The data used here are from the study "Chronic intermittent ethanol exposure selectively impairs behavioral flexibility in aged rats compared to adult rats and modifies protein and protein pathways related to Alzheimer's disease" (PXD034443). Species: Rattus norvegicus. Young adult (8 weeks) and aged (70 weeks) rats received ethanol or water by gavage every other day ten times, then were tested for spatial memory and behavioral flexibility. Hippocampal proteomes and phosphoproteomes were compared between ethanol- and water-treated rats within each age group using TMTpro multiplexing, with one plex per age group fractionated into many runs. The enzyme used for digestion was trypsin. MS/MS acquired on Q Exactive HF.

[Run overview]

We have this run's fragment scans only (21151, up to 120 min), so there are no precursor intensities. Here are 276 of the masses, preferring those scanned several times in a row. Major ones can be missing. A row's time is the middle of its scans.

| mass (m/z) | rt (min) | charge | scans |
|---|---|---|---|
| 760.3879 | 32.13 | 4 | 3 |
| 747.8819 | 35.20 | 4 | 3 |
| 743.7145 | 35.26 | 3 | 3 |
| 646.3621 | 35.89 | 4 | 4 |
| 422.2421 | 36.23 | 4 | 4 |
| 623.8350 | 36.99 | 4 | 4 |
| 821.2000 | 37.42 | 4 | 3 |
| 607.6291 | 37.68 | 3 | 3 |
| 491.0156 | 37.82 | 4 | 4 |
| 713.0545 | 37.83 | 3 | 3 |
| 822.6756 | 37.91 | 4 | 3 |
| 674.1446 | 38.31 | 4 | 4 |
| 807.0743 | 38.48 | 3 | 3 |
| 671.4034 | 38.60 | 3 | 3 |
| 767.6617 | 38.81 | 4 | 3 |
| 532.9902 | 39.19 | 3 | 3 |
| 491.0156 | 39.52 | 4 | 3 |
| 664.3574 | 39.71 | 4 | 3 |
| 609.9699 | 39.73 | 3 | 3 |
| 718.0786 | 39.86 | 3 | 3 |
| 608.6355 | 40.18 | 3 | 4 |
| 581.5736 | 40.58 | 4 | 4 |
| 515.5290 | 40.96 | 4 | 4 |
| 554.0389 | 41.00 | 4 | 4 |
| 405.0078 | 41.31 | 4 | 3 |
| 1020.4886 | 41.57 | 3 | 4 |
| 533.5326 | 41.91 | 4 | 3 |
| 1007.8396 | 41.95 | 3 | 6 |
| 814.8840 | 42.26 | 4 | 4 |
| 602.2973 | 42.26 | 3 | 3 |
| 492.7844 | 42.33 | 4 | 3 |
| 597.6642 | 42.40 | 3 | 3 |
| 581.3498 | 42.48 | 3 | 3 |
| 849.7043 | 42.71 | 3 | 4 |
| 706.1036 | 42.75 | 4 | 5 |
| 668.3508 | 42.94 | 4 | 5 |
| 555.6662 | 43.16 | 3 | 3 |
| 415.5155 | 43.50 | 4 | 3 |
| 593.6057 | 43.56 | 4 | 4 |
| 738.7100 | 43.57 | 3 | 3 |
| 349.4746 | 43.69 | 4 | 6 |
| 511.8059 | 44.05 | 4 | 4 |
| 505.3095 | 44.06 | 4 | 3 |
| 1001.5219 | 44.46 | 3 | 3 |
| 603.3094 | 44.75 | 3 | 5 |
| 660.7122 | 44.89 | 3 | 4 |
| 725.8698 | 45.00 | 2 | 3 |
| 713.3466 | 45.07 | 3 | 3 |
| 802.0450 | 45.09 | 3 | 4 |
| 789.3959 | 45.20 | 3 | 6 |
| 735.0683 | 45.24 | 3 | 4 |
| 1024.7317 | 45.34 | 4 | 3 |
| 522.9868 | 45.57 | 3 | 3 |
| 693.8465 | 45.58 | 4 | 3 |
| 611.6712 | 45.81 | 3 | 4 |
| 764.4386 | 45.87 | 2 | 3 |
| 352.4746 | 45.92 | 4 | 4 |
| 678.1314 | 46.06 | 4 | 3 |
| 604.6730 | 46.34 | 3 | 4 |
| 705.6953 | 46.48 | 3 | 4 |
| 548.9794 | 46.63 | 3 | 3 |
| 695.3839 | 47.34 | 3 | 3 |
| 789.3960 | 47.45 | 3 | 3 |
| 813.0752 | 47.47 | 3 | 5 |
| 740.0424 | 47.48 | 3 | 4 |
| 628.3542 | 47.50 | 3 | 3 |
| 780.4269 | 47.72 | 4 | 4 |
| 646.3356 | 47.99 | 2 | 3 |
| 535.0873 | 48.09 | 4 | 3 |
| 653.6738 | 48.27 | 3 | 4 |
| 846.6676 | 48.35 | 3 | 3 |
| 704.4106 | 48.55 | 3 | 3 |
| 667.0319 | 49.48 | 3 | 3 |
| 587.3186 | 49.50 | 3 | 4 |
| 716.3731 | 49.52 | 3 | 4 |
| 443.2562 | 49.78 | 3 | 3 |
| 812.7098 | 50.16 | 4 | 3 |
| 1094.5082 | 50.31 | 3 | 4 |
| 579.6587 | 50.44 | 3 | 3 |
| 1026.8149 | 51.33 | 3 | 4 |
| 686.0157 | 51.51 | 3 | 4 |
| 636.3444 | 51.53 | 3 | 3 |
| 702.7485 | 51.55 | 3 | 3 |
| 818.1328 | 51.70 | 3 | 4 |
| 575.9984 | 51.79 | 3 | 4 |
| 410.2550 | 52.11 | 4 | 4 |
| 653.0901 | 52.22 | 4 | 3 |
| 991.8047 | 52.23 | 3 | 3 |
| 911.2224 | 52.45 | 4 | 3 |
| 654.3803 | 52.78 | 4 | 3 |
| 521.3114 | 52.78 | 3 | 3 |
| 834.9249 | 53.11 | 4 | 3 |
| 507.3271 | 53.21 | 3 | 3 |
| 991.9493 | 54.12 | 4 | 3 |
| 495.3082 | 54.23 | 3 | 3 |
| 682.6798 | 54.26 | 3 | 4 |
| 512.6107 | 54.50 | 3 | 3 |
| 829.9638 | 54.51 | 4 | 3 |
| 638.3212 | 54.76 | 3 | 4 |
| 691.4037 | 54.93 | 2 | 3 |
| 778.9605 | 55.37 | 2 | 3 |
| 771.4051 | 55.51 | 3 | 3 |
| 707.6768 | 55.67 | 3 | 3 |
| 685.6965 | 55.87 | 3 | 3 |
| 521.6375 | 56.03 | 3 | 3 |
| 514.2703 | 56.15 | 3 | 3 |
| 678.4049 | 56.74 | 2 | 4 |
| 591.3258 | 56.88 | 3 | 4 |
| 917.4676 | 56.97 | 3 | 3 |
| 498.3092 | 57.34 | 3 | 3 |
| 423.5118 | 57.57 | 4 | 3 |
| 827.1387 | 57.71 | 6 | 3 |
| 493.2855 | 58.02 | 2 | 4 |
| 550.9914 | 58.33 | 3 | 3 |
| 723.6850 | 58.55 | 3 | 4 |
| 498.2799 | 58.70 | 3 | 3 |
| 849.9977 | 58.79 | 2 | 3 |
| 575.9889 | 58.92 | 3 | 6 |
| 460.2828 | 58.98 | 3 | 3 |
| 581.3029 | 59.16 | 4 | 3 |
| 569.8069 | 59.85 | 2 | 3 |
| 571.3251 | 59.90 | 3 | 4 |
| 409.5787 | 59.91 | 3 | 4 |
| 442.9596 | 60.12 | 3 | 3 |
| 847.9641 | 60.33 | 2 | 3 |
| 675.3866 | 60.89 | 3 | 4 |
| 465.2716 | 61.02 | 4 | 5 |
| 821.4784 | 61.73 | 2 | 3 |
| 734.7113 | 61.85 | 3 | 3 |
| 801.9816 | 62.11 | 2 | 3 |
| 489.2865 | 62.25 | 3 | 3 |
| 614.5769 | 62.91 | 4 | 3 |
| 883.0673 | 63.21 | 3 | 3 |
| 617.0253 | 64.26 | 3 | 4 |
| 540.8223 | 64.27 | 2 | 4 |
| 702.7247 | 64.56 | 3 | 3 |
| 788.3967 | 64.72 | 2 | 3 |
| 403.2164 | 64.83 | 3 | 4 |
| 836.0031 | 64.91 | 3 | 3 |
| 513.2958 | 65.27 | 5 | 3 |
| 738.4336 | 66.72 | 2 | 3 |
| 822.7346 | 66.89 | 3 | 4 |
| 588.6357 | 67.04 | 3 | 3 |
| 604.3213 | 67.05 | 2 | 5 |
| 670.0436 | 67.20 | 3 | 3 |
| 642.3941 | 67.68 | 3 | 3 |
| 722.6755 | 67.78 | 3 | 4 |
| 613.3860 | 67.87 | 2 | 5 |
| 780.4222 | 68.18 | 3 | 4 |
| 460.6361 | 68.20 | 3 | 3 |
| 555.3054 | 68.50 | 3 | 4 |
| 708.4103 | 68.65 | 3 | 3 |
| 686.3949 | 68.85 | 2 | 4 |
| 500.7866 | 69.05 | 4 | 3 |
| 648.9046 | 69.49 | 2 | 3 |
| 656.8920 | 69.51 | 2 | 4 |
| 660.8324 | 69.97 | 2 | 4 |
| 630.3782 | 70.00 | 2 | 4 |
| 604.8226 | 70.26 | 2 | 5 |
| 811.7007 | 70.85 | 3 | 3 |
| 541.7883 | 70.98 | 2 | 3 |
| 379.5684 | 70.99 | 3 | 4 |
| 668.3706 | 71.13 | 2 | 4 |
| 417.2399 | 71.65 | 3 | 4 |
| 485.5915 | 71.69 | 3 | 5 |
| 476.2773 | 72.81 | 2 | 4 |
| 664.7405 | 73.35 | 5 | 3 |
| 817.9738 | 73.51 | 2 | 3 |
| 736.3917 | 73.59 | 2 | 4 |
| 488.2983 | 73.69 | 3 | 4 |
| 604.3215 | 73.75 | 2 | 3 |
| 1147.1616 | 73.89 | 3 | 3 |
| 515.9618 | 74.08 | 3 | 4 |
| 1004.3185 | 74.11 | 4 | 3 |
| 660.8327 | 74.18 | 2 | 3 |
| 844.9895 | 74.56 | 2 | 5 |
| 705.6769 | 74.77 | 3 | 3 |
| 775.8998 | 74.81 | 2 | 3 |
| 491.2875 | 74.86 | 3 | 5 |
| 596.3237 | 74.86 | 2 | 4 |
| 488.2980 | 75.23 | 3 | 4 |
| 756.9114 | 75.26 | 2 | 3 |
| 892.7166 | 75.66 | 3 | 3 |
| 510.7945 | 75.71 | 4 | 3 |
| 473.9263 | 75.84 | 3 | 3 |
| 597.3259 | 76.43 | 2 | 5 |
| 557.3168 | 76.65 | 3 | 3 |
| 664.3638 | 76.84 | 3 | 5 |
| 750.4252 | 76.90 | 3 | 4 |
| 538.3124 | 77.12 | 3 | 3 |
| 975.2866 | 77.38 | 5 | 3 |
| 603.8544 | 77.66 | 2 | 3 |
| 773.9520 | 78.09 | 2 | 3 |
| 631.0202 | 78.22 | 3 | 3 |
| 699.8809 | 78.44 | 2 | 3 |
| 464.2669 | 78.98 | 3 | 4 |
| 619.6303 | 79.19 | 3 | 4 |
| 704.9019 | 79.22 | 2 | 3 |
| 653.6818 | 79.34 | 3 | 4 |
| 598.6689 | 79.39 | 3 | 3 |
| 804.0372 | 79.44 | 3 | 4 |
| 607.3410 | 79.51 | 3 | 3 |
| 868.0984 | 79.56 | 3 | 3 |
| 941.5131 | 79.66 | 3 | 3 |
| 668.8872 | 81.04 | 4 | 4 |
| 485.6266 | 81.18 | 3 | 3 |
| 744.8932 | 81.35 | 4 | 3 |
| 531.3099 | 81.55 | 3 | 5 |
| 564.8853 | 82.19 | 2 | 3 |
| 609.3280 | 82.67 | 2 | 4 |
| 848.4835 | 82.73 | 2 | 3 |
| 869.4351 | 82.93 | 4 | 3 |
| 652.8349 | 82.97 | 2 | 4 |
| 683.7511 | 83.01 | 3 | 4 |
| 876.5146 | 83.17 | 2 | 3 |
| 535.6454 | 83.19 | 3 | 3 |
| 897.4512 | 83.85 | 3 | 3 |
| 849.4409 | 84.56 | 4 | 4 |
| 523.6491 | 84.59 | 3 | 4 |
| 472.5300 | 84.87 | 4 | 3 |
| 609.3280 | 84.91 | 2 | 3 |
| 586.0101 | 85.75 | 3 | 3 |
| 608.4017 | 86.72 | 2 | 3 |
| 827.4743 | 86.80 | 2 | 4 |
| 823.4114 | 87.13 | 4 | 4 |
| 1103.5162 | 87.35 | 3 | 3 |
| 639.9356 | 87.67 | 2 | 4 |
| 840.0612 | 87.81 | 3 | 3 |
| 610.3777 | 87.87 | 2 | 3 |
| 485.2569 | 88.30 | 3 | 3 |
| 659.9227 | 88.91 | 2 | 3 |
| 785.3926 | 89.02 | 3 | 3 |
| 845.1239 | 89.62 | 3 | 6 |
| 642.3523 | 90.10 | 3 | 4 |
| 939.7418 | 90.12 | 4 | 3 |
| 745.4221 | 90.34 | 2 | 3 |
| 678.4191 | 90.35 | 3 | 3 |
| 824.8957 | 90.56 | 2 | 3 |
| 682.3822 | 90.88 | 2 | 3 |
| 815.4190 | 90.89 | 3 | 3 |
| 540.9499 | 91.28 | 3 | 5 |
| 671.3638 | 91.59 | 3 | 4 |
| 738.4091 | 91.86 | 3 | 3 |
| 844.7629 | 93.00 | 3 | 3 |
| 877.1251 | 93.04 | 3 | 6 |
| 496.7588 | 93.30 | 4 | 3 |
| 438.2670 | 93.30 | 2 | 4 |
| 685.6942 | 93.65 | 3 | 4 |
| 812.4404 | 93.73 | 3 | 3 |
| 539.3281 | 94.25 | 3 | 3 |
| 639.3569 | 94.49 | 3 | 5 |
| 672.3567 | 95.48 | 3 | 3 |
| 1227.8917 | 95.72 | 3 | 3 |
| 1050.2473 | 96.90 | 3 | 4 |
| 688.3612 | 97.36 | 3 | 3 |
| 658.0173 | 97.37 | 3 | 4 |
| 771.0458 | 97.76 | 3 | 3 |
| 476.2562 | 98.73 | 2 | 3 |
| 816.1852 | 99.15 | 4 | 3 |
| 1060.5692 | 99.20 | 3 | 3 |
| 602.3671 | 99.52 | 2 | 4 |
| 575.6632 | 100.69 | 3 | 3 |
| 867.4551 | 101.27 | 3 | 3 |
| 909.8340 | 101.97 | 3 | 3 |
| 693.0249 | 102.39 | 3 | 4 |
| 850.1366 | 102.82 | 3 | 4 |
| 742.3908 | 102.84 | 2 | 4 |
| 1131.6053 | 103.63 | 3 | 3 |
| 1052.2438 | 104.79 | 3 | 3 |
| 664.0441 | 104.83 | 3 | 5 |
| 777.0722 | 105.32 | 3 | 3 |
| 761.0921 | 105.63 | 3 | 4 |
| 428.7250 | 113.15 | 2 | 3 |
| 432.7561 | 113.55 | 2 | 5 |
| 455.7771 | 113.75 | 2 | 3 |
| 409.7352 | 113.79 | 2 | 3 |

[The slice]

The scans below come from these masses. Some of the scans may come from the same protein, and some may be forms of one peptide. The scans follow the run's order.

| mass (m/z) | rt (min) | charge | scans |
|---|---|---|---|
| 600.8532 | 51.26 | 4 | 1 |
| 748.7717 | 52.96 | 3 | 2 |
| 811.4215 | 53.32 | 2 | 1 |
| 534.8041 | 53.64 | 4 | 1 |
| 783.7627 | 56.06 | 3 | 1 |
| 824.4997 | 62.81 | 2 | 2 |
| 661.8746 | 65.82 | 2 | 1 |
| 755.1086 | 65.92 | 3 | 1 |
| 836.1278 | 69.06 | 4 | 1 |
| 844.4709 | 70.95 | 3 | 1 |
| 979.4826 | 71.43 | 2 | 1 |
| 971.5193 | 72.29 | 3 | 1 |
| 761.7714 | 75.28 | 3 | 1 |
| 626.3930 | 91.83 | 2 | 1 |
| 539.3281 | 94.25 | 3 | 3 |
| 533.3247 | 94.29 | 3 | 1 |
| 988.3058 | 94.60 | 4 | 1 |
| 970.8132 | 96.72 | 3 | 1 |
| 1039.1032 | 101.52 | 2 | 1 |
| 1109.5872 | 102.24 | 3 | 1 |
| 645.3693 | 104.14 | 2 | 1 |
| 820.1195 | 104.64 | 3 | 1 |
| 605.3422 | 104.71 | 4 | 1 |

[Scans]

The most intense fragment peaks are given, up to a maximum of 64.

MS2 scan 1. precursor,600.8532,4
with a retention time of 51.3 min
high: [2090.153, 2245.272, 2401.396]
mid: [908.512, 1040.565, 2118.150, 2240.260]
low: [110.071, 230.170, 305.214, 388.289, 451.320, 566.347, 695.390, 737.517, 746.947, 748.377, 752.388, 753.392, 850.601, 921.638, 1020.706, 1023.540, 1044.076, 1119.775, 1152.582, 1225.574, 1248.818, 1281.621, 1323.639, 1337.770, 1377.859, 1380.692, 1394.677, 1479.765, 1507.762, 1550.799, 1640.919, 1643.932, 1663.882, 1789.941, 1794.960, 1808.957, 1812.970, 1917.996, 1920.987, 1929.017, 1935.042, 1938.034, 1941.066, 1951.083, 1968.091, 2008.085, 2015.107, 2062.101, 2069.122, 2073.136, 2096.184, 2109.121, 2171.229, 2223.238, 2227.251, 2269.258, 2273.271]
Top hit: [TMTpro]-K[TMTpro]IAVVEEDGREDK[TMTpro]
Match confidence: confident, 99%
Source protein: PTPRF interacting protein alpha 2 (Ppfia2, A0A8I6AM56)
Identified fragments:
ion	m/z
y1 +K[TMTpro]	451.32
y2 +D	566.35
y3 +E	695.39
y5 +GR	908.51
y6 +D	1023.54
y7 +E	1152.58
y8 +E	1281.62
y9 +V	1380.69
y10 +V	1479.77
y11 +A	1550.80
y12 +I	1663.88
b1 +[TMTpro]-K[TMTpro]	737.52
b2 +I	850.60
b3 +A	921.64
b4 +V	1020.71
b5 +V	1119.78
b6 +E	1248.82
b7 +E	1377.86
b8++ +D	746.95
whole tag	305.21

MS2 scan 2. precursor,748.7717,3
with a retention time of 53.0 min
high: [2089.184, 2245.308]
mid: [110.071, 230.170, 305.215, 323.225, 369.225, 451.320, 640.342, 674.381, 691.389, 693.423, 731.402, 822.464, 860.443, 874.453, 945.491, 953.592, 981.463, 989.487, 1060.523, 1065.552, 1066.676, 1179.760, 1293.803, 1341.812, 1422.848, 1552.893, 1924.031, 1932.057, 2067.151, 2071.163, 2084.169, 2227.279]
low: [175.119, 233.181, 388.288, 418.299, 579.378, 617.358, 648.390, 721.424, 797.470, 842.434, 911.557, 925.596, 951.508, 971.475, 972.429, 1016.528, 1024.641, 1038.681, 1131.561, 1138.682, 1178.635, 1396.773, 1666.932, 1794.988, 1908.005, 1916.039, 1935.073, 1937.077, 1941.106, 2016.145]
Top hit: [TMTpro]-SK[TMTpro]ELLNEENQK[TMTpro]
Match confidence: confident, 99%
Source protein: CAP-Gly domain-containing linker protein 1 (Clip1, Q9JK25)
Identified fragments:
ion	m/z
y1 +K[TMTpro]	451.32
y2 +Q	579.38
y3 +N	693.42
y4 +E	822.46
y5 +E	951.51
y6 +N	1065.55
y7 +L	1178.64
b3 +[TMTpro]-SK[TMTpro]E	953.59
b4 +L	1066.68
b5 +L	1179.76
b6 +N	1293.80
b7 +E	1422.85
a3	925.60
a4	1038.68
whole tag	305.22

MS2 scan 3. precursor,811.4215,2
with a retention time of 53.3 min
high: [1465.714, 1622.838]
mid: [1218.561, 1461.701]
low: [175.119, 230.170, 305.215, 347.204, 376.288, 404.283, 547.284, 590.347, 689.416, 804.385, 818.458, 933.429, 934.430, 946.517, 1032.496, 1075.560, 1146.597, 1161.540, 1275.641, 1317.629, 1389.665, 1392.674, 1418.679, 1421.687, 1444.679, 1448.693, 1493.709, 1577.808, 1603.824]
Top hit: [TMTpro]-VGEVEQEAETAR
Match confidence: confident, 99%
Source protein: PTPRF interacting protein alpha 2 (Ppfia2, A0A8I6AM56)
Identified fragments:
ion	m/z
y1 +R	175.12
y3 +TA	347.20
y5 +AE	547.28
y7 +QE	804.39
y8 +E	933.43
y9 +V	1032.50
y10 +E	1161.54
y11 +G	1218.56
b1 +[TMTpro]-V	404.28
b3 +GE	590.35
b4 +V	689.42
b5 +E	818.46
b6 +Q	946.52
b7 +E	1075.56
b8 +A	1146.60
b9 +E	1275.64
a1	376.29
whole tag	305.22
y8 isotope	934.43

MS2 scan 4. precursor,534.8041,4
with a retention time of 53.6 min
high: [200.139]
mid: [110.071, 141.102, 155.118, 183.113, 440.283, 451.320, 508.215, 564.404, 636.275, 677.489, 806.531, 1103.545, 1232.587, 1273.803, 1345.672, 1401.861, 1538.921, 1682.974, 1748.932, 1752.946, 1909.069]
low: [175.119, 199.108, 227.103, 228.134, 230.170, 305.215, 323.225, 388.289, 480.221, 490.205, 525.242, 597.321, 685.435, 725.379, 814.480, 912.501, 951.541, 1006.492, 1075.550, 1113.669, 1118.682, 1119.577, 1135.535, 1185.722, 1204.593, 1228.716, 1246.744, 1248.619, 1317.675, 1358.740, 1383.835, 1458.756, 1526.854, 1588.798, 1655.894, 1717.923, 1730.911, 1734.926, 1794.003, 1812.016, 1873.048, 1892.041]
Top hit: [TMTpro]-NIPEGSHQYELLK[TMTpro]
Match confidence: probable, 90%
Source protein: MOB kinase activator 1A (Mob1a, Q3T1J9)
Identified fragments:
ion	m/z
y1 +K[TMTpro]	451.32
y2 +L	564.40
y3 +L	677.49
y4 +E	806.53
immonium H	110.07
whole tag	305.22

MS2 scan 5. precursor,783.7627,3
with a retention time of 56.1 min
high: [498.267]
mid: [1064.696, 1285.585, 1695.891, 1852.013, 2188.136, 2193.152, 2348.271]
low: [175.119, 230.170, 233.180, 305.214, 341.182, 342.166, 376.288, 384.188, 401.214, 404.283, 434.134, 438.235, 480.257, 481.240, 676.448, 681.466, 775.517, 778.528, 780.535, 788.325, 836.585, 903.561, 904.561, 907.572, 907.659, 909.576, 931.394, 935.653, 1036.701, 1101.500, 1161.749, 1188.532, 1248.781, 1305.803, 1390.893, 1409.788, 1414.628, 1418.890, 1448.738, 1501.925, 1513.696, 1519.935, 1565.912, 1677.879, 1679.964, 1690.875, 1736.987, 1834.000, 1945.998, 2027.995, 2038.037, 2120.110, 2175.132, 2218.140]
Top hit: [TMTpro]-VK[TMTpro]VEPSGITC[Carbamidomethyl]GDPPER
Match confidence: confident, 99%
Source protein: Netrin G2 (Ntng2, A0A8I5ZVI0)
Identified fragments:
ion	m/z
y1 +R	175.12
y3 +PE	401.21
y4 +P	498.27
y8	931.39
y10 +GI	1101.50
y11 +S	1188.53
y12 +P	1285.59
y13 +E	1414.63
y14 +V	1513.70
y15 +K[TMTpro]	1946.00
b1 +[TMTpro]-V	404.28
b2 +K[TMTpro]	836.59
b3 +V	935.65
b4 +E	1064.70
b5 +P	1161.75
b6 +S	1248.78
b7 +G	1305.80
b8 +I	1418.89
b9 +T	1519.94
b10 +C[Carbamidomethyl]	1679.96
b11 +G	1736.99
b12 +D	1852.01
y3-NH3	384.19
y4-H2O	480.26
y4-NH3	481.24
b9-H2O	1501.93
b12-H2O	1834.00
a1	376.29
a3	907.66
a4	1036.70
a8	1390.89
internal-TC[Carbamidomethyl]GD	434.13
whole tag	305.21

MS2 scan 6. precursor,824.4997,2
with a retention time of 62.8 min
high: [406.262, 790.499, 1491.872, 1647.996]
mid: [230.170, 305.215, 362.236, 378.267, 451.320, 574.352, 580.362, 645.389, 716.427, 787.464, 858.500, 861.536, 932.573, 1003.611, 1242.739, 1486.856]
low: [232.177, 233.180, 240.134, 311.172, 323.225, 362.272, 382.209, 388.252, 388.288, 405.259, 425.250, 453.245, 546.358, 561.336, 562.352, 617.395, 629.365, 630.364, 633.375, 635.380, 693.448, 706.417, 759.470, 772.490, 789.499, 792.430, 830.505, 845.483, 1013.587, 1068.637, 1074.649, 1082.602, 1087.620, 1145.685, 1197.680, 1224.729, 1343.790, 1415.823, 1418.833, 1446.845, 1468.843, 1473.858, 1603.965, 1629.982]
Top hit: [TMTpro]-TPAAAAAPLEK[TMTpro]
Match confidence: confident, 99%
Source protein: CAP-Gly domain-containing linker protein 1 (Clip1, Q9JK25)
Identified fragments:
ion	m/z
y1 +K[TMTpro]	451.32
y2 +E	580.36
y3 +L	693.45
y4 +P	790.50
y5 +A	861.54
y6 +A	932.57
y7 +A	1003.61
y8 +A	1074.65
y9 +A	1145.69
y10 +P	1242.74
b1 +[TMTpro]-T	406.26
b3 +PA	574.35
b4 +A	645.39
b5 +A	716.43
b6 +A	787.46
b7 +A	858.50
b9 +PL	1068.64
b10 +E	1197.68
y2-H2O	562.35
y4-H2O	772.49
y10-H2O	1224.73
a1	378.27
a3	546.36
a4	617.40
a6	759.47
a7	830.51
p	1648.00
internal-PAA	240.13
internal-PAAA	311.17
internal-PAAAA	382.21
internal-PAAAAA	453.25
whole tag	305.22

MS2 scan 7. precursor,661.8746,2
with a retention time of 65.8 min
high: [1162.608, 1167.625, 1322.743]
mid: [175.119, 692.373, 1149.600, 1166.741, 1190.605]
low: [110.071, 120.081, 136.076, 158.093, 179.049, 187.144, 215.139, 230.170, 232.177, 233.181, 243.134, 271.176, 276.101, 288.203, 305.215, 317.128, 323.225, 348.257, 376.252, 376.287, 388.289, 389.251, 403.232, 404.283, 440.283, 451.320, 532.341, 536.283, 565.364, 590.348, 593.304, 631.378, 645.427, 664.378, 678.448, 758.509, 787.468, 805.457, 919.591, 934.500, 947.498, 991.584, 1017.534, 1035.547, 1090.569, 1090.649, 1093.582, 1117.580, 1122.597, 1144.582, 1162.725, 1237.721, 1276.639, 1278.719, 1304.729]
Top hit: [TMTpro]-AC[Carbamidomethyl]GVLETIR
Match confidence: confident, 99%
Source protein: Unconventional myosin-Va (Myo5a, Q9QYF3) (or a close relative)
Identified fragments:
ion	m/z
y1 +R	175.12
y2 +I	288.20
y3 +T	389.25
y5 +LE	631.38
y7 +GV	787.47
y8 +C[Carbamidomethyl]	947.50
b1 +[TMTpro]-A	376.25
b2 +C[Carbamidomethyl]	536.28
b3 +G	593.30
b4 +V	692.37
b5 +L	805.46
b6 +E	934.50
b7 +T	1035.55
y1-NH3	158.09
y2-NH3	271.18
b7-H2O	1017.53
a1	348.26
a4	664.38
p	1322.74
whole tag	305.22

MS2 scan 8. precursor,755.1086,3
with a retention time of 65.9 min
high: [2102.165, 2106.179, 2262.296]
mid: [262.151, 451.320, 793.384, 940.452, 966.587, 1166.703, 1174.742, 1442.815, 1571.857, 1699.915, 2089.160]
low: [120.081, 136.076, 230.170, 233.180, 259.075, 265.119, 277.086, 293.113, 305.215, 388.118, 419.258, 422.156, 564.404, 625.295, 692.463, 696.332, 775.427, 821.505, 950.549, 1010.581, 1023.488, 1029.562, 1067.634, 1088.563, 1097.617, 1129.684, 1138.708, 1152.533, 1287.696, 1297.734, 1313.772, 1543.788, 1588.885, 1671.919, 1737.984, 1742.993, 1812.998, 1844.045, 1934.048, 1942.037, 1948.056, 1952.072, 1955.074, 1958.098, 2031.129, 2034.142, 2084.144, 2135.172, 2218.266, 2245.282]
Top hit: [TMTpro]-NK[TMTpro]DTVFEEQIK[TMTpro]
Match confidence: confident, 99%
Source protein: Unconventional myosin-Va (Myo5a, Q9QYF3)
Identified fragments:
ion	m/z
y1 +K[TMTpro]	451.32
y2 +I	564.40
y3 +Q	692.46
y4 +E	821.51
y5 +E	950.55
y6 +F	1097.62
y8 +TV	1297.73
b1 +[TMTpro]-N	419.26
b3 +K[TMTpro]D	966.59
b4 +T	1067.63
b5 +V	1166.70
b6 +F	1313.77
b7 +E	1442.82
b8 +E	1571.86
b9 +Q	1699.92
b10 +I	1813.00
a5	1138.71
a9	1671.92
immonium F	120.08
whole tag	305.22

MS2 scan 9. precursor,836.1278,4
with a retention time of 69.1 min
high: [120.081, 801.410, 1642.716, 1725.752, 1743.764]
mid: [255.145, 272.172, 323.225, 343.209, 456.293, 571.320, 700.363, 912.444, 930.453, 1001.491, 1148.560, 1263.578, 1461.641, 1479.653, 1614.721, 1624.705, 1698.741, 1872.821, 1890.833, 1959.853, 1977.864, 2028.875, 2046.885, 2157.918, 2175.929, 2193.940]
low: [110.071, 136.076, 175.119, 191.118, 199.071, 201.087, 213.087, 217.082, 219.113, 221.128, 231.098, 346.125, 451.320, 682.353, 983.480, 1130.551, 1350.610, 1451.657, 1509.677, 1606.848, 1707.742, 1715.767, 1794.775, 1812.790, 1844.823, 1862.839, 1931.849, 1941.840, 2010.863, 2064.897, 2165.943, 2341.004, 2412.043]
Top hit: [TMTpro]-TDSTHSSNESEYTFSSEFAETEDIAPR
Match confidence: confident, 99%
Source protein: Unconventional myosin-Va (Myo5a, Q9QYF3)
Identified fragments:
ion	m/z
y1 +R	175.12
y2 +P	272.17
y3 +A	343.21
y4 +I	456.29
y5 +D	571.32
y6 +E	700.36
y7 +T	801.41
y8 +E	930.45
y9 +A	1001.49
y10 +F	1148.56
y13 +SSE	1451.66
y16 +YTF	1862.84
b9	1263.58
b10 +S	1350.61
b11 +E	1479.65
b12 +Y	1642.72
b13 +T	1743.76
b14 +F	1890.83
b15 +S	1977.86
b16 +S	2064.90
b17 +E	2193.94
b18 +F	2341.00
b19 +A	2412.04
y2-NH3	255.15
y6-H2O	682.35
y8-H2O	912.44
y9-H2O	983.48
y10-H2O	1130.55
y16-H2O	1844.82
b11-H2O	1461.64
b12-H2O	1624.71
b13-H2O	1725.75
b14-H2O	1872.82
b15-H2O	1959.85
b16-H2O	2046.89
b17-H2O	2175.93
a12	1614.72
a13	1715.77
a17	2165.94
internal-FA-CO	191.12
internal-ES-H2O	199.07
internal-AE	201.09
internal-ET-H2O	213.09
internal-ES	217.08
internal-FA	219.11
internal-ET	231.10
internal-ESE	346.13
immonium H	110.07
immonium F	120.08
immonium Y	136.08

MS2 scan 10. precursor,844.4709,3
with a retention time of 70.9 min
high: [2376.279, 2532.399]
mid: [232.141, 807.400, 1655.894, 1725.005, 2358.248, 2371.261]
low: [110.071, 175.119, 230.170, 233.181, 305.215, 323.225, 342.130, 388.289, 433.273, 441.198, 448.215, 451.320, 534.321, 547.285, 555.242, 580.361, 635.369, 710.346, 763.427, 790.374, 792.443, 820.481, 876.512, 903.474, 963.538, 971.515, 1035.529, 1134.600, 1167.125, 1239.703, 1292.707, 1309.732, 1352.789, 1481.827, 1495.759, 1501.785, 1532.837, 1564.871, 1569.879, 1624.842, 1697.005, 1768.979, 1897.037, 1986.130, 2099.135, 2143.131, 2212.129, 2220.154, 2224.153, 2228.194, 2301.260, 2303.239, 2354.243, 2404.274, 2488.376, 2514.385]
Top hit: [TMTpro]-QTTQISSELK[TMTpro]PYVTDGR
Match confidence: confident, 99%
Source protein: Oxidoreductase NAD-binding domain-containing protein 1 (Oxnad1, A6KFX2)
Identified fragments:
ion	m/z
y1 +R	175.12
y2 +G	232.14
y4 +TD	448.22
y5 +V	547.29
y6 +Y	710.35
y7 +P	807.40
y8 +K[TMTpro]	1239.70
y9 +L	1352.79
y10 +E	1481.83
y12 +SS	1655.89
y13 +I	1768.98
y14 +Q	1897.04
y16 +TT	2099.14
b1 +[TMTpro]-Q	433.27
b2 +T	534.32
b3 +T	635.37
b4 +Q	763.43
b5 +I	876.51
b6 +S	963.54
b9 +SEL	1292.71
b10 +K[TMTpro]	1725.01
y7-NH3	790.37
a10	1697.01
whole tag	305.22

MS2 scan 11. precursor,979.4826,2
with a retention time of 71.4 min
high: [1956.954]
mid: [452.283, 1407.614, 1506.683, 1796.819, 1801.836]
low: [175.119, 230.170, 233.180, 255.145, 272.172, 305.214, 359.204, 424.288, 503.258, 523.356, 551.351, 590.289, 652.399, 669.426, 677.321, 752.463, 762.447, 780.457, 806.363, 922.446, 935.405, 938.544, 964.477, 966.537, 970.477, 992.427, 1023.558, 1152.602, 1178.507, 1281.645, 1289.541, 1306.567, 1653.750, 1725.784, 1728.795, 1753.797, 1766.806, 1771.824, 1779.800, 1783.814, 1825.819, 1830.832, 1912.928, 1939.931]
Top hit: [TMTpro]-FVTQWGEESSGSSPR
Match confidence: confident, 99%
Source protein: Peptidylglycine alpha-amidating monooxygenase (Pam, P14925)
Identified fragments:
ion	m/z
y1 +R	175.12
y2 +P	272.17
y3 +S	359.20
y5 +GS	503.26
y6 +S	590.29
y7 +S	677.32
y8 +E	806.36
y9 +E	935.41
y10 +G	992.43
y11 +W	1178.51
y12 +Q	1306.57
y13 +T	1407.61
y14 +V	1506.68
b1 +[TMTpro]-F	452.28
b2 +V	551.35
b3 +T	652.40
b4 +Q	780.46
b5 +W	966.54
b6 +G	1023.56
b7 +E	1152.60
b8 +E	1281.65
y2-NH3	255.15
y12-NH3	1289.54
b4-H2O	762.45
b14-NH3	1766.81
a1	424.29
a2	523.36
a4	752.46
a5	938.54
p-H2O++	970.48
whole tag	305.21

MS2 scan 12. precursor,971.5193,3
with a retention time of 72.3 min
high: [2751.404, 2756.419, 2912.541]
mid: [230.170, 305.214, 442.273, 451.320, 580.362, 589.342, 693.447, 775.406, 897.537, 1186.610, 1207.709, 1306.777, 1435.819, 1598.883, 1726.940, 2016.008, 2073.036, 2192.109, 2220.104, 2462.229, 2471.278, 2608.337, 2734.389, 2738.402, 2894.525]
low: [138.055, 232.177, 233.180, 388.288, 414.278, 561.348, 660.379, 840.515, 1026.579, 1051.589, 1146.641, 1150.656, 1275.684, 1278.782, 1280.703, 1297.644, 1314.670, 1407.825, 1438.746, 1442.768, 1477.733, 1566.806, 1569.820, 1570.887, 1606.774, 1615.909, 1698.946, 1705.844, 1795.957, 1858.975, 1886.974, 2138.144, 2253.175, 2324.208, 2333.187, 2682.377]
Top hit: [TMTpro]-HFADK[TMTpro]VEYQC[Carbamidomethyl]EGFLEK[TMTpro]
Match confidence: confident, 99%
Source protein: Unconventional myosin-Va (Myo5a, Q9QYF3)
Identified fragments:
ion	m/z
y1 +K[TMTpro]	451.32
y2 +E	580.36
y3 +L	693.45
y4 +F	840.52
y5 +G	897.54
y6 +E	1026.58
y7 +C[Carbamidomethyl]	1186.61
y8 +Q	1314.67
y9 +Y	1477.73
y10 +E	1606.77
y11 +V	1705.84
y12 +K[TMTpro]	2138.14
y13 +D	2253.18
y14 +A	2324.21
y15 +F	2471.28
b1 +[TMTpro]-H	442.27
b2 +F	589.34
b3 +A	660.38
b4 +D	775.41
b5 +K[TMTpro]	1207.71
b6 +V	1306.78
b7 +E	1435.82
b8 +Y	1598.88
b9 +Q	1726.94
b10 +C[Carbamidomethyl]	1886.97
b11 +E	2016.01
b12 +G	2073.04
b13 +F	2220.10
b14 +L	2333.19
b15 +E	2462.23
y8-NH3	1297.64
a1	414.28
a2	561.35
a6	1278.78
a7	1407.83
a8	1570.89
a9	1698.95
a10	1858.98
a13	2192.11
p	2912.54
whole tag	305.21

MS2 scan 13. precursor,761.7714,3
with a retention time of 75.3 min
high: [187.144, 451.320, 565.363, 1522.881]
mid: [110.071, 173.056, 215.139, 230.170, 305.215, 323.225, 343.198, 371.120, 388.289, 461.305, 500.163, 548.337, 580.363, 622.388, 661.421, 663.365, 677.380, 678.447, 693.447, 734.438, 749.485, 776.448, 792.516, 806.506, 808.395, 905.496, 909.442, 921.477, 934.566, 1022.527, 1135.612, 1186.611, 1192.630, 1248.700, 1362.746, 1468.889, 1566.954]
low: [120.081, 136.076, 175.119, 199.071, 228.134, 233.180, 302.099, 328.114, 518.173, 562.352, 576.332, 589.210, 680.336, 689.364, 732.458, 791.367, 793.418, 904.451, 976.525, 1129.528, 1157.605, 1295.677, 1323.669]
Top hit: TIQVENSHLILTGAGALNK[TMTpro]
Match confidence: confident, 99%
Source protein: Acetyl-CoA carboxylase 1 (Acaca, P11497)
Identified fragments:
ion	m/z
y1 +K[TMTpro]	451.32
y2 +N	565.36
y3 +L	678.45
y4 +A	749.49
y5 +G	806.51
y7 +GA	934.57
b2 +TI	215.14
b3 +Q	343.20
b8	909.44
b9 +L	1022.53
b10 +I	1135.61
b11 +L	1248.70
y2-NH3	548.34
y3-NH3	661.42
y4-NH3	732.46
y10-H2O++	622.39
a2	187.14
internal-QV	228.13
immonium H	110.07
whole tag	305.22

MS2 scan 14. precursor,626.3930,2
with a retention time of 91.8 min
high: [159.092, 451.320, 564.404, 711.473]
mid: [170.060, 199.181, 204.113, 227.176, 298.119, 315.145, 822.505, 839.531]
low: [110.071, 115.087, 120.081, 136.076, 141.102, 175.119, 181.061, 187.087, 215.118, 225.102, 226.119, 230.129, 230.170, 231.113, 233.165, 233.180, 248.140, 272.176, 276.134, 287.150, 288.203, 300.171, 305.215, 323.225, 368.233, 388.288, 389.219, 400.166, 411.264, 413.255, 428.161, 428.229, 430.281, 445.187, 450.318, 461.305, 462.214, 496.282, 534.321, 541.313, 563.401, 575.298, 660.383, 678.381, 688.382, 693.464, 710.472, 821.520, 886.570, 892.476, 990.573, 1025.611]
Top hit: IIWQFIK[TMTpro]
Match confidence: probable, 95%
Source protein: Isocitrate dehydrogenase [NADP], mitochondrial (Idh2, P56574)
Identified fragments:
ion	m/z
y1 +K[TMTpro]	451.32
y2 +I	564.40
y3 +F	711.47
y4 +Q	839.53
y5 +W	1025.61
b2 +II	227.18
b3 +W	413.26
b4 +Q	541.31
b5 +F	688.38
y3-H2O	693.46
y4-H2O	821.52
y4-NH3	822.51
a2	199.18
a5	660.38
internal-QF-CO	248.14
internal-IW-CO	272.18
internal-QF	276.13
internal-WQ-CO	287.15
internal-IW	300.17
internal-WQ	315.15
internal-QFI	389.22
internal-IWQ	428.23
internal-WQF	462.21
internal-IWQF	575.30
immonium F	120.08
immonium W	159.09
whole tag	305.22

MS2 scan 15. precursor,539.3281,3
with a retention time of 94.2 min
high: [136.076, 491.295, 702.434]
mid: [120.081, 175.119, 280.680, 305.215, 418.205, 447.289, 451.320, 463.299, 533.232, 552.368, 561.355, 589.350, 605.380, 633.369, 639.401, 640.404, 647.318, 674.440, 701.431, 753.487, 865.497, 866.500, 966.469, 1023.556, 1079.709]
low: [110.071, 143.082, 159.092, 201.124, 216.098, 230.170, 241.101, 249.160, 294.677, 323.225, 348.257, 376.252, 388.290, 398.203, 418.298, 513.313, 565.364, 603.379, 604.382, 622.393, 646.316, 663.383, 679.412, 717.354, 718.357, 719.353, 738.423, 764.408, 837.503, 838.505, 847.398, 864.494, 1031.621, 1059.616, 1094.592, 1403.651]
Top hit: [TMTpro]-WPLYLSTK[TMTpro]
Match confidence: confident, 99%
Source protein: Isocitrate dehydrogenase [NADP], mitochondrial (Idh2, P56574) (or a close relative)
Identified fragments:
ion	m/z
y1 +K[TMTpro]	451.32
y2 +T	552.37
y3 +S	639.40
b1 +[TMTpro]-W	491.30
b3 +PL	701.43
b4 +Y	864.49
a1	463.30
immonium Y	136.08
immonium W	159.09
whole tag	305.22

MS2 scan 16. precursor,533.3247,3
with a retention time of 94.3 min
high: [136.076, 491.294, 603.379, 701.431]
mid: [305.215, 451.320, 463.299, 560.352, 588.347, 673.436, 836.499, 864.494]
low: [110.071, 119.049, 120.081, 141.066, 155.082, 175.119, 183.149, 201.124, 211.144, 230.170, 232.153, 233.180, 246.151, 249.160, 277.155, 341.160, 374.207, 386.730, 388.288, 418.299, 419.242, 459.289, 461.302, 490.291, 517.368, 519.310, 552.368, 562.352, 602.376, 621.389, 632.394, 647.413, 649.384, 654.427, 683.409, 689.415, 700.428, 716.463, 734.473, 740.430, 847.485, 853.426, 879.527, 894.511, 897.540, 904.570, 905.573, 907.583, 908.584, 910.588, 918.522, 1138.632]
Relative to scan 15, the neutral mass is about 18.01 Da lighter. Recurring here: that scan's b1, b3, b4, y1 and y2. Shifted by that mass: scan 15's y3 to 621.39.
Top hit: [TMTpro]-WPLYLS[Dehydrated]TK[TMTpro]
Match confidence: probable, 85%
Source protein: Isocitrate dehydrogenase [NADP], mitochondrial (Idh2, P56574) (or a close relative)
Identified fragments:
ion	m/z
y1 +K[TMTpro]	451.32
y2 +T	552.37
y3 +S[Dehydrated]	621.39
y4 +L	734.47
y5 +Y	897.54
b1 +[TMTpro]-W	491.29
b2 +P	588.35
b3 +L	701.43
b4 +Y	864.49
y3-H2O	603.38
y4-H2O	716.46
y5-H2O	879.53
a1	463.30
a2	560.35
a3	673.44
a4	836.50
internal-PL-CO	183.15
internal-PL	211.14
internal-LY-CO	249.16
internal-LY	277.16
internal-PLY	374.21
immonium Y	136.08
whole tag	305.22

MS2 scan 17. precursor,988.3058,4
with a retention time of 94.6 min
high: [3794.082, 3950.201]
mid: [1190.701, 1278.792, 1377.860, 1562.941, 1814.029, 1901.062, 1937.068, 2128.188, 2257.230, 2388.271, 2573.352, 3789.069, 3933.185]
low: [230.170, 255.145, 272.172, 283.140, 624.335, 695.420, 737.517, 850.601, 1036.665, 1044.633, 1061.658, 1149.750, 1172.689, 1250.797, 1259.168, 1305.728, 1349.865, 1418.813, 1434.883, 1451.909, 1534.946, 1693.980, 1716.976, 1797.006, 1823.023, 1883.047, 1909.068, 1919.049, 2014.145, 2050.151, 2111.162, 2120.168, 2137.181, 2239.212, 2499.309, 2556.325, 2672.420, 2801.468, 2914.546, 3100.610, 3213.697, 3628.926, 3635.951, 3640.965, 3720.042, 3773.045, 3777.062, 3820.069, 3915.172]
Top hit: [TMTpro]-K[TMTpro]IGELEVGQMENISPGQIIDEPIRPVNIPR
Match confidence: confident, 99%
Source protein: Unconventional myosin-Va (Myo5a, Q9QYF3)
Identified fragments:
ion	m/z
y2 +PR	272.17
y6	695.42
y9 +PIR	1061.66
y10 +E	1190.70
y11 +D	1305.73
y12 +I	1418.81
y15 +GQI	1716.98
y16 +P	1814.03
y17 +S	1901.06
y18 +I	2014.15
y19 +N	2128.19
y20 +E	2257.23
y21 +M	2388.27
y23 +GQ	2573.35
y24 +V	2672.42
y25 +E	2801.47
y26 +L	2914.55
y28 +GE	3100.61
y29 +I	3213.70
b1 +[TMTpro]-K[TMTpro]	737.52
b2 +I	850.60
b4 +GE	1036.67
b5 +L	1149.75
b6 +E	1278.79
b7 +V	1377.86
b8 +G	1434.88
b9 +Q	1562.94
b10 +M	1693.98
b11 +E	1823.02
b12 +N	1937.07
b13 +I	2050.15
b14 +S	2137.18
y2-NH3	255.15
y9-NH3	1044.63
y10-H2O	1172.69
y16-NH3	1797.01
y17-H2O	1883.05
y19-NH3	2111.16
y20-H2O	2239.21
y22-NH3	2499.31
y23-NH3	2556.33
b12-H2O	1919.05
b14-NH3	2120.17
a6	1250.80
a7	1349.87
a9	1534.95
a12	1909.07
p	3950.20
internal-PGQ	283.14
internal-PGQIID	624.34

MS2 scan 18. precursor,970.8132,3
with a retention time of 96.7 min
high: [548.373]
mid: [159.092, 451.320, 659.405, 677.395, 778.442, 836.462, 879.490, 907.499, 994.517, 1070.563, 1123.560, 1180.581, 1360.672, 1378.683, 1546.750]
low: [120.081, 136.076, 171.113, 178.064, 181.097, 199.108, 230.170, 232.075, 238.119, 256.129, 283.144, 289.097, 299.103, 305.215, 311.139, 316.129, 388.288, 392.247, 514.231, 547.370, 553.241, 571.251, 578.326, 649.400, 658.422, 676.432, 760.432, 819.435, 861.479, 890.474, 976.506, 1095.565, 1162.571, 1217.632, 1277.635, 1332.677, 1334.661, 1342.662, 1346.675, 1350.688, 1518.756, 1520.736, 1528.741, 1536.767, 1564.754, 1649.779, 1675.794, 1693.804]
Top hit: [TMTpro]-SWVTTDEGPTWEFYAC[Carbamidomethyl]QPK[TMTpro]
Match confidence: confident, 99%
Source protein: Netrin G2 (Ntng2, A0A8I5ZVI0)
Identified fragments:
ion	m/z
y1 +K[TMTpro]	451.32
y2 +P	548.37
y3 +Q	676.43
y4 +C[Carbamidomethyl]	836.46
y5 +A	907.50
y6 +Y	1070.56
y7 +F	1217.63
y8 +E	1346.68
b1 +[TMTpro]-S	392.25
b2 +W	578.33
b3 +V	677.40
b4 +T	778.44
b5 +T	879.49
b6 +D	994.52
b7 +E	1123.56
b8 +G	1180.58
b9 +P	1277.64
b10 +T	1378.68
b11 +W	1564.75
b12 +E	1693.80
y3-H2O	658.42
y3-NH3	659.41
y4-NH3	819.44
y5-NH3	890.47
b4-H2O	760.43
b5-H2O	861.48
b6-H2O	976.51
b8-H2O	1162.57
b10-H2O	1360.67
b11-H2O	1546.75
b12-H2O	1675.79
a3	649.40
a7	1095.57
a10	1350.69
a11	1536.77
internal-PT-CO	171.11
internal-PT-H2O	181.10
internal-PT	199.11
internal-AC[Carbamidomethyl]	232.08
internal-GPT-H2O	238.12
internal-GPT	256.13
internal-FY-CO	283.14
internal-C[Carbamidomethyl]Q	289.10
internal-FY	311.14
internal-WE	316.13
internal-PTWE	514.23
immonium F	120.08
immonium Y	136.08
immonium W	159.09
whole tag	305.22

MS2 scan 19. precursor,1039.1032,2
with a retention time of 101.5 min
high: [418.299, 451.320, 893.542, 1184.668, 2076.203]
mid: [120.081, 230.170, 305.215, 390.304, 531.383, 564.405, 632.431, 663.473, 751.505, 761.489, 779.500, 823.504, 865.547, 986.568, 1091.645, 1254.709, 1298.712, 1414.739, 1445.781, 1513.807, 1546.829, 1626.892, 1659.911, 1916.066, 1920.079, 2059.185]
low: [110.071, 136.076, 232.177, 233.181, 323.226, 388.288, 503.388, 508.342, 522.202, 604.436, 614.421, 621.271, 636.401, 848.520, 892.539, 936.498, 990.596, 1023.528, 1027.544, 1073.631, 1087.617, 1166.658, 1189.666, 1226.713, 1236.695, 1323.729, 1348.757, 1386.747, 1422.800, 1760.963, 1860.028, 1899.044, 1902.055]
Top hit: [TMTpro]-LLTFNPTYC[Carbamidomethyl]VLK[TMTpro]
Match confidence: confident, 99%
Source protein: Ubiquitin conjugation factor E4 A (Ube4a, Q6P7A2)
Identified fragments:
ion	m/z
y1 +K[TMTpro]	451.32
y2 +L	564.41
y3 +V	663.47
y4 +C[Carbamidomethyl]	823.50
y5 +Y	986.57
y6 +T	1087.62
y7 +P	1184.67
y8 +N	1298.71
y9 +F	1445.78
y10 +T	1546.83
y11 +L	1659.91
b1 +[TMTpro]-L	418.30
b2 +L	531.38
b3 +T	632.43
b4 +F	779.50
b5 +N	893.54
b6 +P	990.60
b7 +T	1091.65
b8 +Y	1254.71
b9 +C[Carbamidomethyl]	1414.74
b10 +V	1513.81
b11 +L	1626.89
y7-H2O	1166.66
b3-H2O	614.42
b4-H2O	761.49
b7-H2O	1073.63
b8-H2O	1236.70
a1	390.30
a2	503.39
a3	604.44
a4	751.51
a5	865.55
a8	1226.71
a9	1386.75
internal-PTYC[Carbamidomethyl]	522.20
internal-PTYC[Carbamidomethyl]V	621.27
immonium F	120.08
immonium Y	136.08
whole tag	305.22

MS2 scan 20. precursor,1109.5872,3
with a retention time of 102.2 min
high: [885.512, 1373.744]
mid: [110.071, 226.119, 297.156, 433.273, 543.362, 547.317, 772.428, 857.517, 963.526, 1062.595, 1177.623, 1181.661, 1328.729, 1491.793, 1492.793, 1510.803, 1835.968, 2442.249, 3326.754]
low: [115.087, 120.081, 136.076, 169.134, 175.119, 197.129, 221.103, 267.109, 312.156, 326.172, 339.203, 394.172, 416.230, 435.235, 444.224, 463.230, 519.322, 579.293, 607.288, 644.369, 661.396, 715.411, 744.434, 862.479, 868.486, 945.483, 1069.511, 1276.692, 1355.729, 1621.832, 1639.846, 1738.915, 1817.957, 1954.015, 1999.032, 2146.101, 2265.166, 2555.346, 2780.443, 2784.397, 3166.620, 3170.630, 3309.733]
Top hit: [TMTpro]-QNPQLPQAFYPVEHPVDVTFGDILAAR
Match confidence: confident, 99%
Source protein: Peptidylglycine alpha-amidating monooxygenase (Pam, P14925)
Identified fragments:
ion	m/z
y1 +R	175.12
y5	543.36
y7 +GD	715.41
y8 +F	862.48
y9 +T	963.53
y10 +V	1062.60
y11 +D	1177.62
y12 +V	1276.69
y13 +P	1373.74
y14 +H	1510.80
y15 +E	1639.85
y16 +V	1738.92
y17 +P	1835.97
y18 +Y	1999.03
y19 +F	2146.10
y22 +PQA	2442.25
y23 +L	2555.35
y25 +PQ	2780.44
b1 +[TMTpro]-Q	433.27
b2 +N	547.32
b3 +P	644.37
b4 +Q	772.43
b5 +L	885.51
b8 +PQA	1181.66
b9 +F	1328.73
b10 +Y	1491.79
b14	1954.02
b17 +PVD	2265.17
b22	2784.40
y13-H2O	1355.73
y14-H2O	1492.79
y15-H2O	1621.83
y17-H2O	1817.96
b5-NH3	868.49
a2	519.32
a4	744.43
a5	857.52
p	3326.75
internal-PV-CO	169.13
internal-PV	197.13
internal-PQ	226.12
internal-EH	267.11
internal-PQA	297.16
internal-PVD	312.16
internal-PVE	326.17
internal-PQL	339.20
internal-PQAF	444.22
internal-PVEH	463.23
internal-PQAFY	607.29
immonium H	110.07
immonium F	120.08
immonium Y	136.08

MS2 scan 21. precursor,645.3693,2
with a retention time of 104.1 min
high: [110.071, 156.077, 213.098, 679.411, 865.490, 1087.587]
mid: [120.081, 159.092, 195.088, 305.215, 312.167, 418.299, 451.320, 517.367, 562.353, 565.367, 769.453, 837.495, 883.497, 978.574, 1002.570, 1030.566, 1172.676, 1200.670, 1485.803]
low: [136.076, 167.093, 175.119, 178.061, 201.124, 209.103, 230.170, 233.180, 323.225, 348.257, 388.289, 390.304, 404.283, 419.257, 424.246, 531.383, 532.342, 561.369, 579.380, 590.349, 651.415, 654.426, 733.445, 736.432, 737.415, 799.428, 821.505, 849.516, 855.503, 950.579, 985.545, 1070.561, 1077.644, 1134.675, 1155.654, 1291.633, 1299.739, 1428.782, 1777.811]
Top hit: [TMTpro]-LFNWIVGH
Match confidence: confident, 99%
Source protein: Unconventional myosin-Va (Myo5a, Q9QYF3)
Identified fragments:
ion	m/z
y1 +H	156.08
y2 +G	213.10
y3 +V	312.17
b1 +[TMTpro]-L	418.30
b2 +F	565.37
b3 +N	679.41
b4 +W	865.49
b5 +I	978.57
b6 +V	1077.64
b7 +G	1134.68
y2-H2O	195.09
a1	390.30
a3	651.42
a4	837.50
a5	950.58
immonium H	110.07
immonium F	120.08
immonium W	159.09
whole tag	305.22

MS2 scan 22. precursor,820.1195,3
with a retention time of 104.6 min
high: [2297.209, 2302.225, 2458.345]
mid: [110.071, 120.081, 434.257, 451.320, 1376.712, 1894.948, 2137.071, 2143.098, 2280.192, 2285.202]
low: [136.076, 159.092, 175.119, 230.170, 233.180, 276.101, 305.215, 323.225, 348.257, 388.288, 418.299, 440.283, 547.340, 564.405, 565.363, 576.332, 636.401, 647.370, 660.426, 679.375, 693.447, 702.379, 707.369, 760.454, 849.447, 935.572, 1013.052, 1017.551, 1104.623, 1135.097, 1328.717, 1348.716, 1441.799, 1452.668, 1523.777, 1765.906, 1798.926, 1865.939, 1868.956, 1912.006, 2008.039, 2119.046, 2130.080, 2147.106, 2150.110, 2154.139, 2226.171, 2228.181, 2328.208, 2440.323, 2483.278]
Top hit: none found

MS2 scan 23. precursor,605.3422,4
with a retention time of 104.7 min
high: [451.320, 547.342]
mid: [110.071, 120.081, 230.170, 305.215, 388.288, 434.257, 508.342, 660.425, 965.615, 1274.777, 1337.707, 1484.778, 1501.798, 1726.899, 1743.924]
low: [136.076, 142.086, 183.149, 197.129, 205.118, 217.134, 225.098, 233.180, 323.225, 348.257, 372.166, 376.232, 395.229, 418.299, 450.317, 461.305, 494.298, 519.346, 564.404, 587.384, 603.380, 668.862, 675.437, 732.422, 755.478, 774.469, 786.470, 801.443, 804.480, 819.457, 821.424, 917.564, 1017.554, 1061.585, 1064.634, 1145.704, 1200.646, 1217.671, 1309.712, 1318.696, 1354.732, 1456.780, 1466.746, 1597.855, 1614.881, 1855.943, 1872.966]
Top hit: [TMTpro]-ELINNELSHFLEE[Dehydrated]IK[TMTpro]
Match confidence: likely, 75%
Lower-ranked matches: [TMTpro]-ELINNELSHFLE[Dehydrated]EIK[TMTpro] (unlikely, 15%)
Source protein: Protein S100-B (S100b, P04631)
Identified fragments (top candidate):
ion	m/z
y1 +K[TMTpro]	451.32
y2 +I	564.40
y3 +E[Dehydrated]	675.44
y4 +E	804.48
y5 +L	917.56
y6 +F	1064.63
b1 +[TMTpro]-E	434.26
b2 +L	547.34
b3 +I	660.43
b4 +N	774.47
b6 +NE	1017.55
b8 +LS	1217.67
b9 +H	1354.73
b10 +F	1501.80
b11 +L	1614.88
b12 +E	1743.92
y4-H2O	786.47
b8-NH3	1200.65
b9-NH3	1337.71
b9-H2O++	668.86
b10-NH3	1484.78
b11-NH3	1597.86
b12-NH3	1726.90
a2	519.35
internal-SH	225.10
internal-SHF	372.17
immonium H	110.07
immonium F	120.08
whole tag	305.22

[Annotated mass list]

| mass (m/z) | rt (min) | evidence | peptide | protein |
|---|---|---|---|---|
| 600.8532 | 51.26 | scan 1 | [TMTpro]-K[TMTpro]IAVVEEDGREDK[TMTpro] | Ppfia2 |
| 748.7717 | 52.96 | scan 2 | [TMTpro]-SK[TMTpro]ELLNEENQK[TMTpro] | Clip1 |
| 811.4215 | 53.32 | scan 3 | [TMTpro]-VGEVEQEAETAR | Ppfia2 |
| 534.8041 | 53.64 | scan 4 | [TMTpro]-NIPEGSHQYELLK[TMTpro] | Mob1a |
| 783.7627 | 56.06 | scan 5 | [TMTpro]-VK[TMTpro]VEPSGITC[Carbamidomethyl]GDPPER | Ntng2 |
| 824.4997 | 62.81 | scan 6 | [TMTpro]-TPAAAAAPLEK[TMTpro] | Clip1 |
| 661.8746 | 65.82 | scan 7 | [TMTpro]-AC[Carbamidomethyl]GVLETIR | Myo5a (or a close relative) |
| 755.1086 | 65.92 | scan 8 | [TMTpro]-NK[TMTpro]DTVFEEQIK[TMTpro] | Myo5a |
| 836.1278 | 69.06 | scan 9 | [TMTpro]-TDSTHSSNESEYTFSSEFAETEDIAPR | Myo5a |
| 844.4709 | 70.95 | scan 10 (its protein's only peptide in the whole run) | [TMTpro]-QTTQISSELK[TMTpro]PYVTDGR | Oxnad1 (rests on one peptide) |
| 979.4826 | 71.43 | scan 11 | [TMTpro]-FVTQWGEESSGSSPR | Pam |
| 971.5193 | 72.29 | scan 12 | [TMTpro]-HFADK[TMTpro]VEYQC[Carbamidomethyl]EGFLEK[TMTpro] | Myo5a |
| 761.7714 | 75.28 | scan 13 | TIQVENSHLILTGAGALNK[TMTpro] | Acaca |
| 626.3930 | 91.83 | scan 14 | IIWQFIK[TMTpro] | Idh2 |
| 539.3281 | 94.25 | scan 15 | [TMTpro]-WPLYLSTK[TMTpro] | Idh2 (or a close relative) |
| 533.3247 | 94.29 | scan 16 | [TMTpro]-WPLYLS[Dehydrated]TK[TMTpro] | Idh2 (or a close relative) |
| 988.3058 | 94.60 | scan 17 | [TMTpro]-K[TMTpro]IGELEVGQMENISPGQIIDEPIRPVNIPR | Myo5a |
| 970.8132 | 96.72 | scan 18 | [TMTpro]-SWVTTDEGPTWEFYAC[Carbamidomethyl]QPK[TMTpro] | Ntng2 |
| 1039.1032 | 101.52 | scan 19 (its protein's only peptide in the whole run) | [TMTpro]-LLTFNPTYC[Carbamidomethyl]VLK[TMTpro] | Ube4a (rests on one peptide) |
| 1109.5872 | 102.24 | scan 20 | [TMTpro]-QNPQLPQAFYPVEHPVDVTFGDILAAR | Pam |
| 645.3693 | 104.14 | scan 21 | [TMTpro]-LFNWIVGH | Myo5a |
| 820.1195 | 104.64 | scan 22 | no label | - |
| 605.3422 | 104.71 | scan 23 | [TMTpro]-ELINNELSHFLEE[Dehydrated]IK[TMTpro] (site uncertain) | S100b |

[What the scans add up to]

- Scans 1 and 3: 2 peptides of PTPRF interacting protein alpha 2 (Ppfia2, A0A8I6AM56). These scans cover residues 298-309 and 758-770 of its 1261 residues.
- Scans 2 and 6: 2 peptides of CAP-Gly domain-containing linker protein 1 (Clip1, Q9JK25). These scans cover residues 25-35 and 1013-1023 of its 1320 residues.
- Scans 5 and 18: 2 peptides of Netrin G2 (Ntng2, A0A8I5ZVI0). These scans cover residues 24-42 and 52-67 of its 635 residues.
- Scans 7, 8, 9, 12, 17 and 21: 6 peptides of Unconventional myosin-Va (Myo5a, Q9QYF3). These scans cover residues 411-418, 552-578, 683-691, 1113-1139 and 1412-1441 of its 1828 residues. 1 of the peptides could also come from a close relative.
- Scans 11 and 20: 2 peptides of Peptidylglycine alpha-amidating monooxygenase (Pam, P14925). These scans cover residues 266-292 and 668-682 of its 976 residues.
- Scans 14, 15 and 16: 2 peptides of Isocitrate dehydrogenase [NADP], mitochondrial (Idh2, P56574). These scans cover residues 61-67 and 244-251 of its 452 residues. 1 of the peptides could also come from a close relative.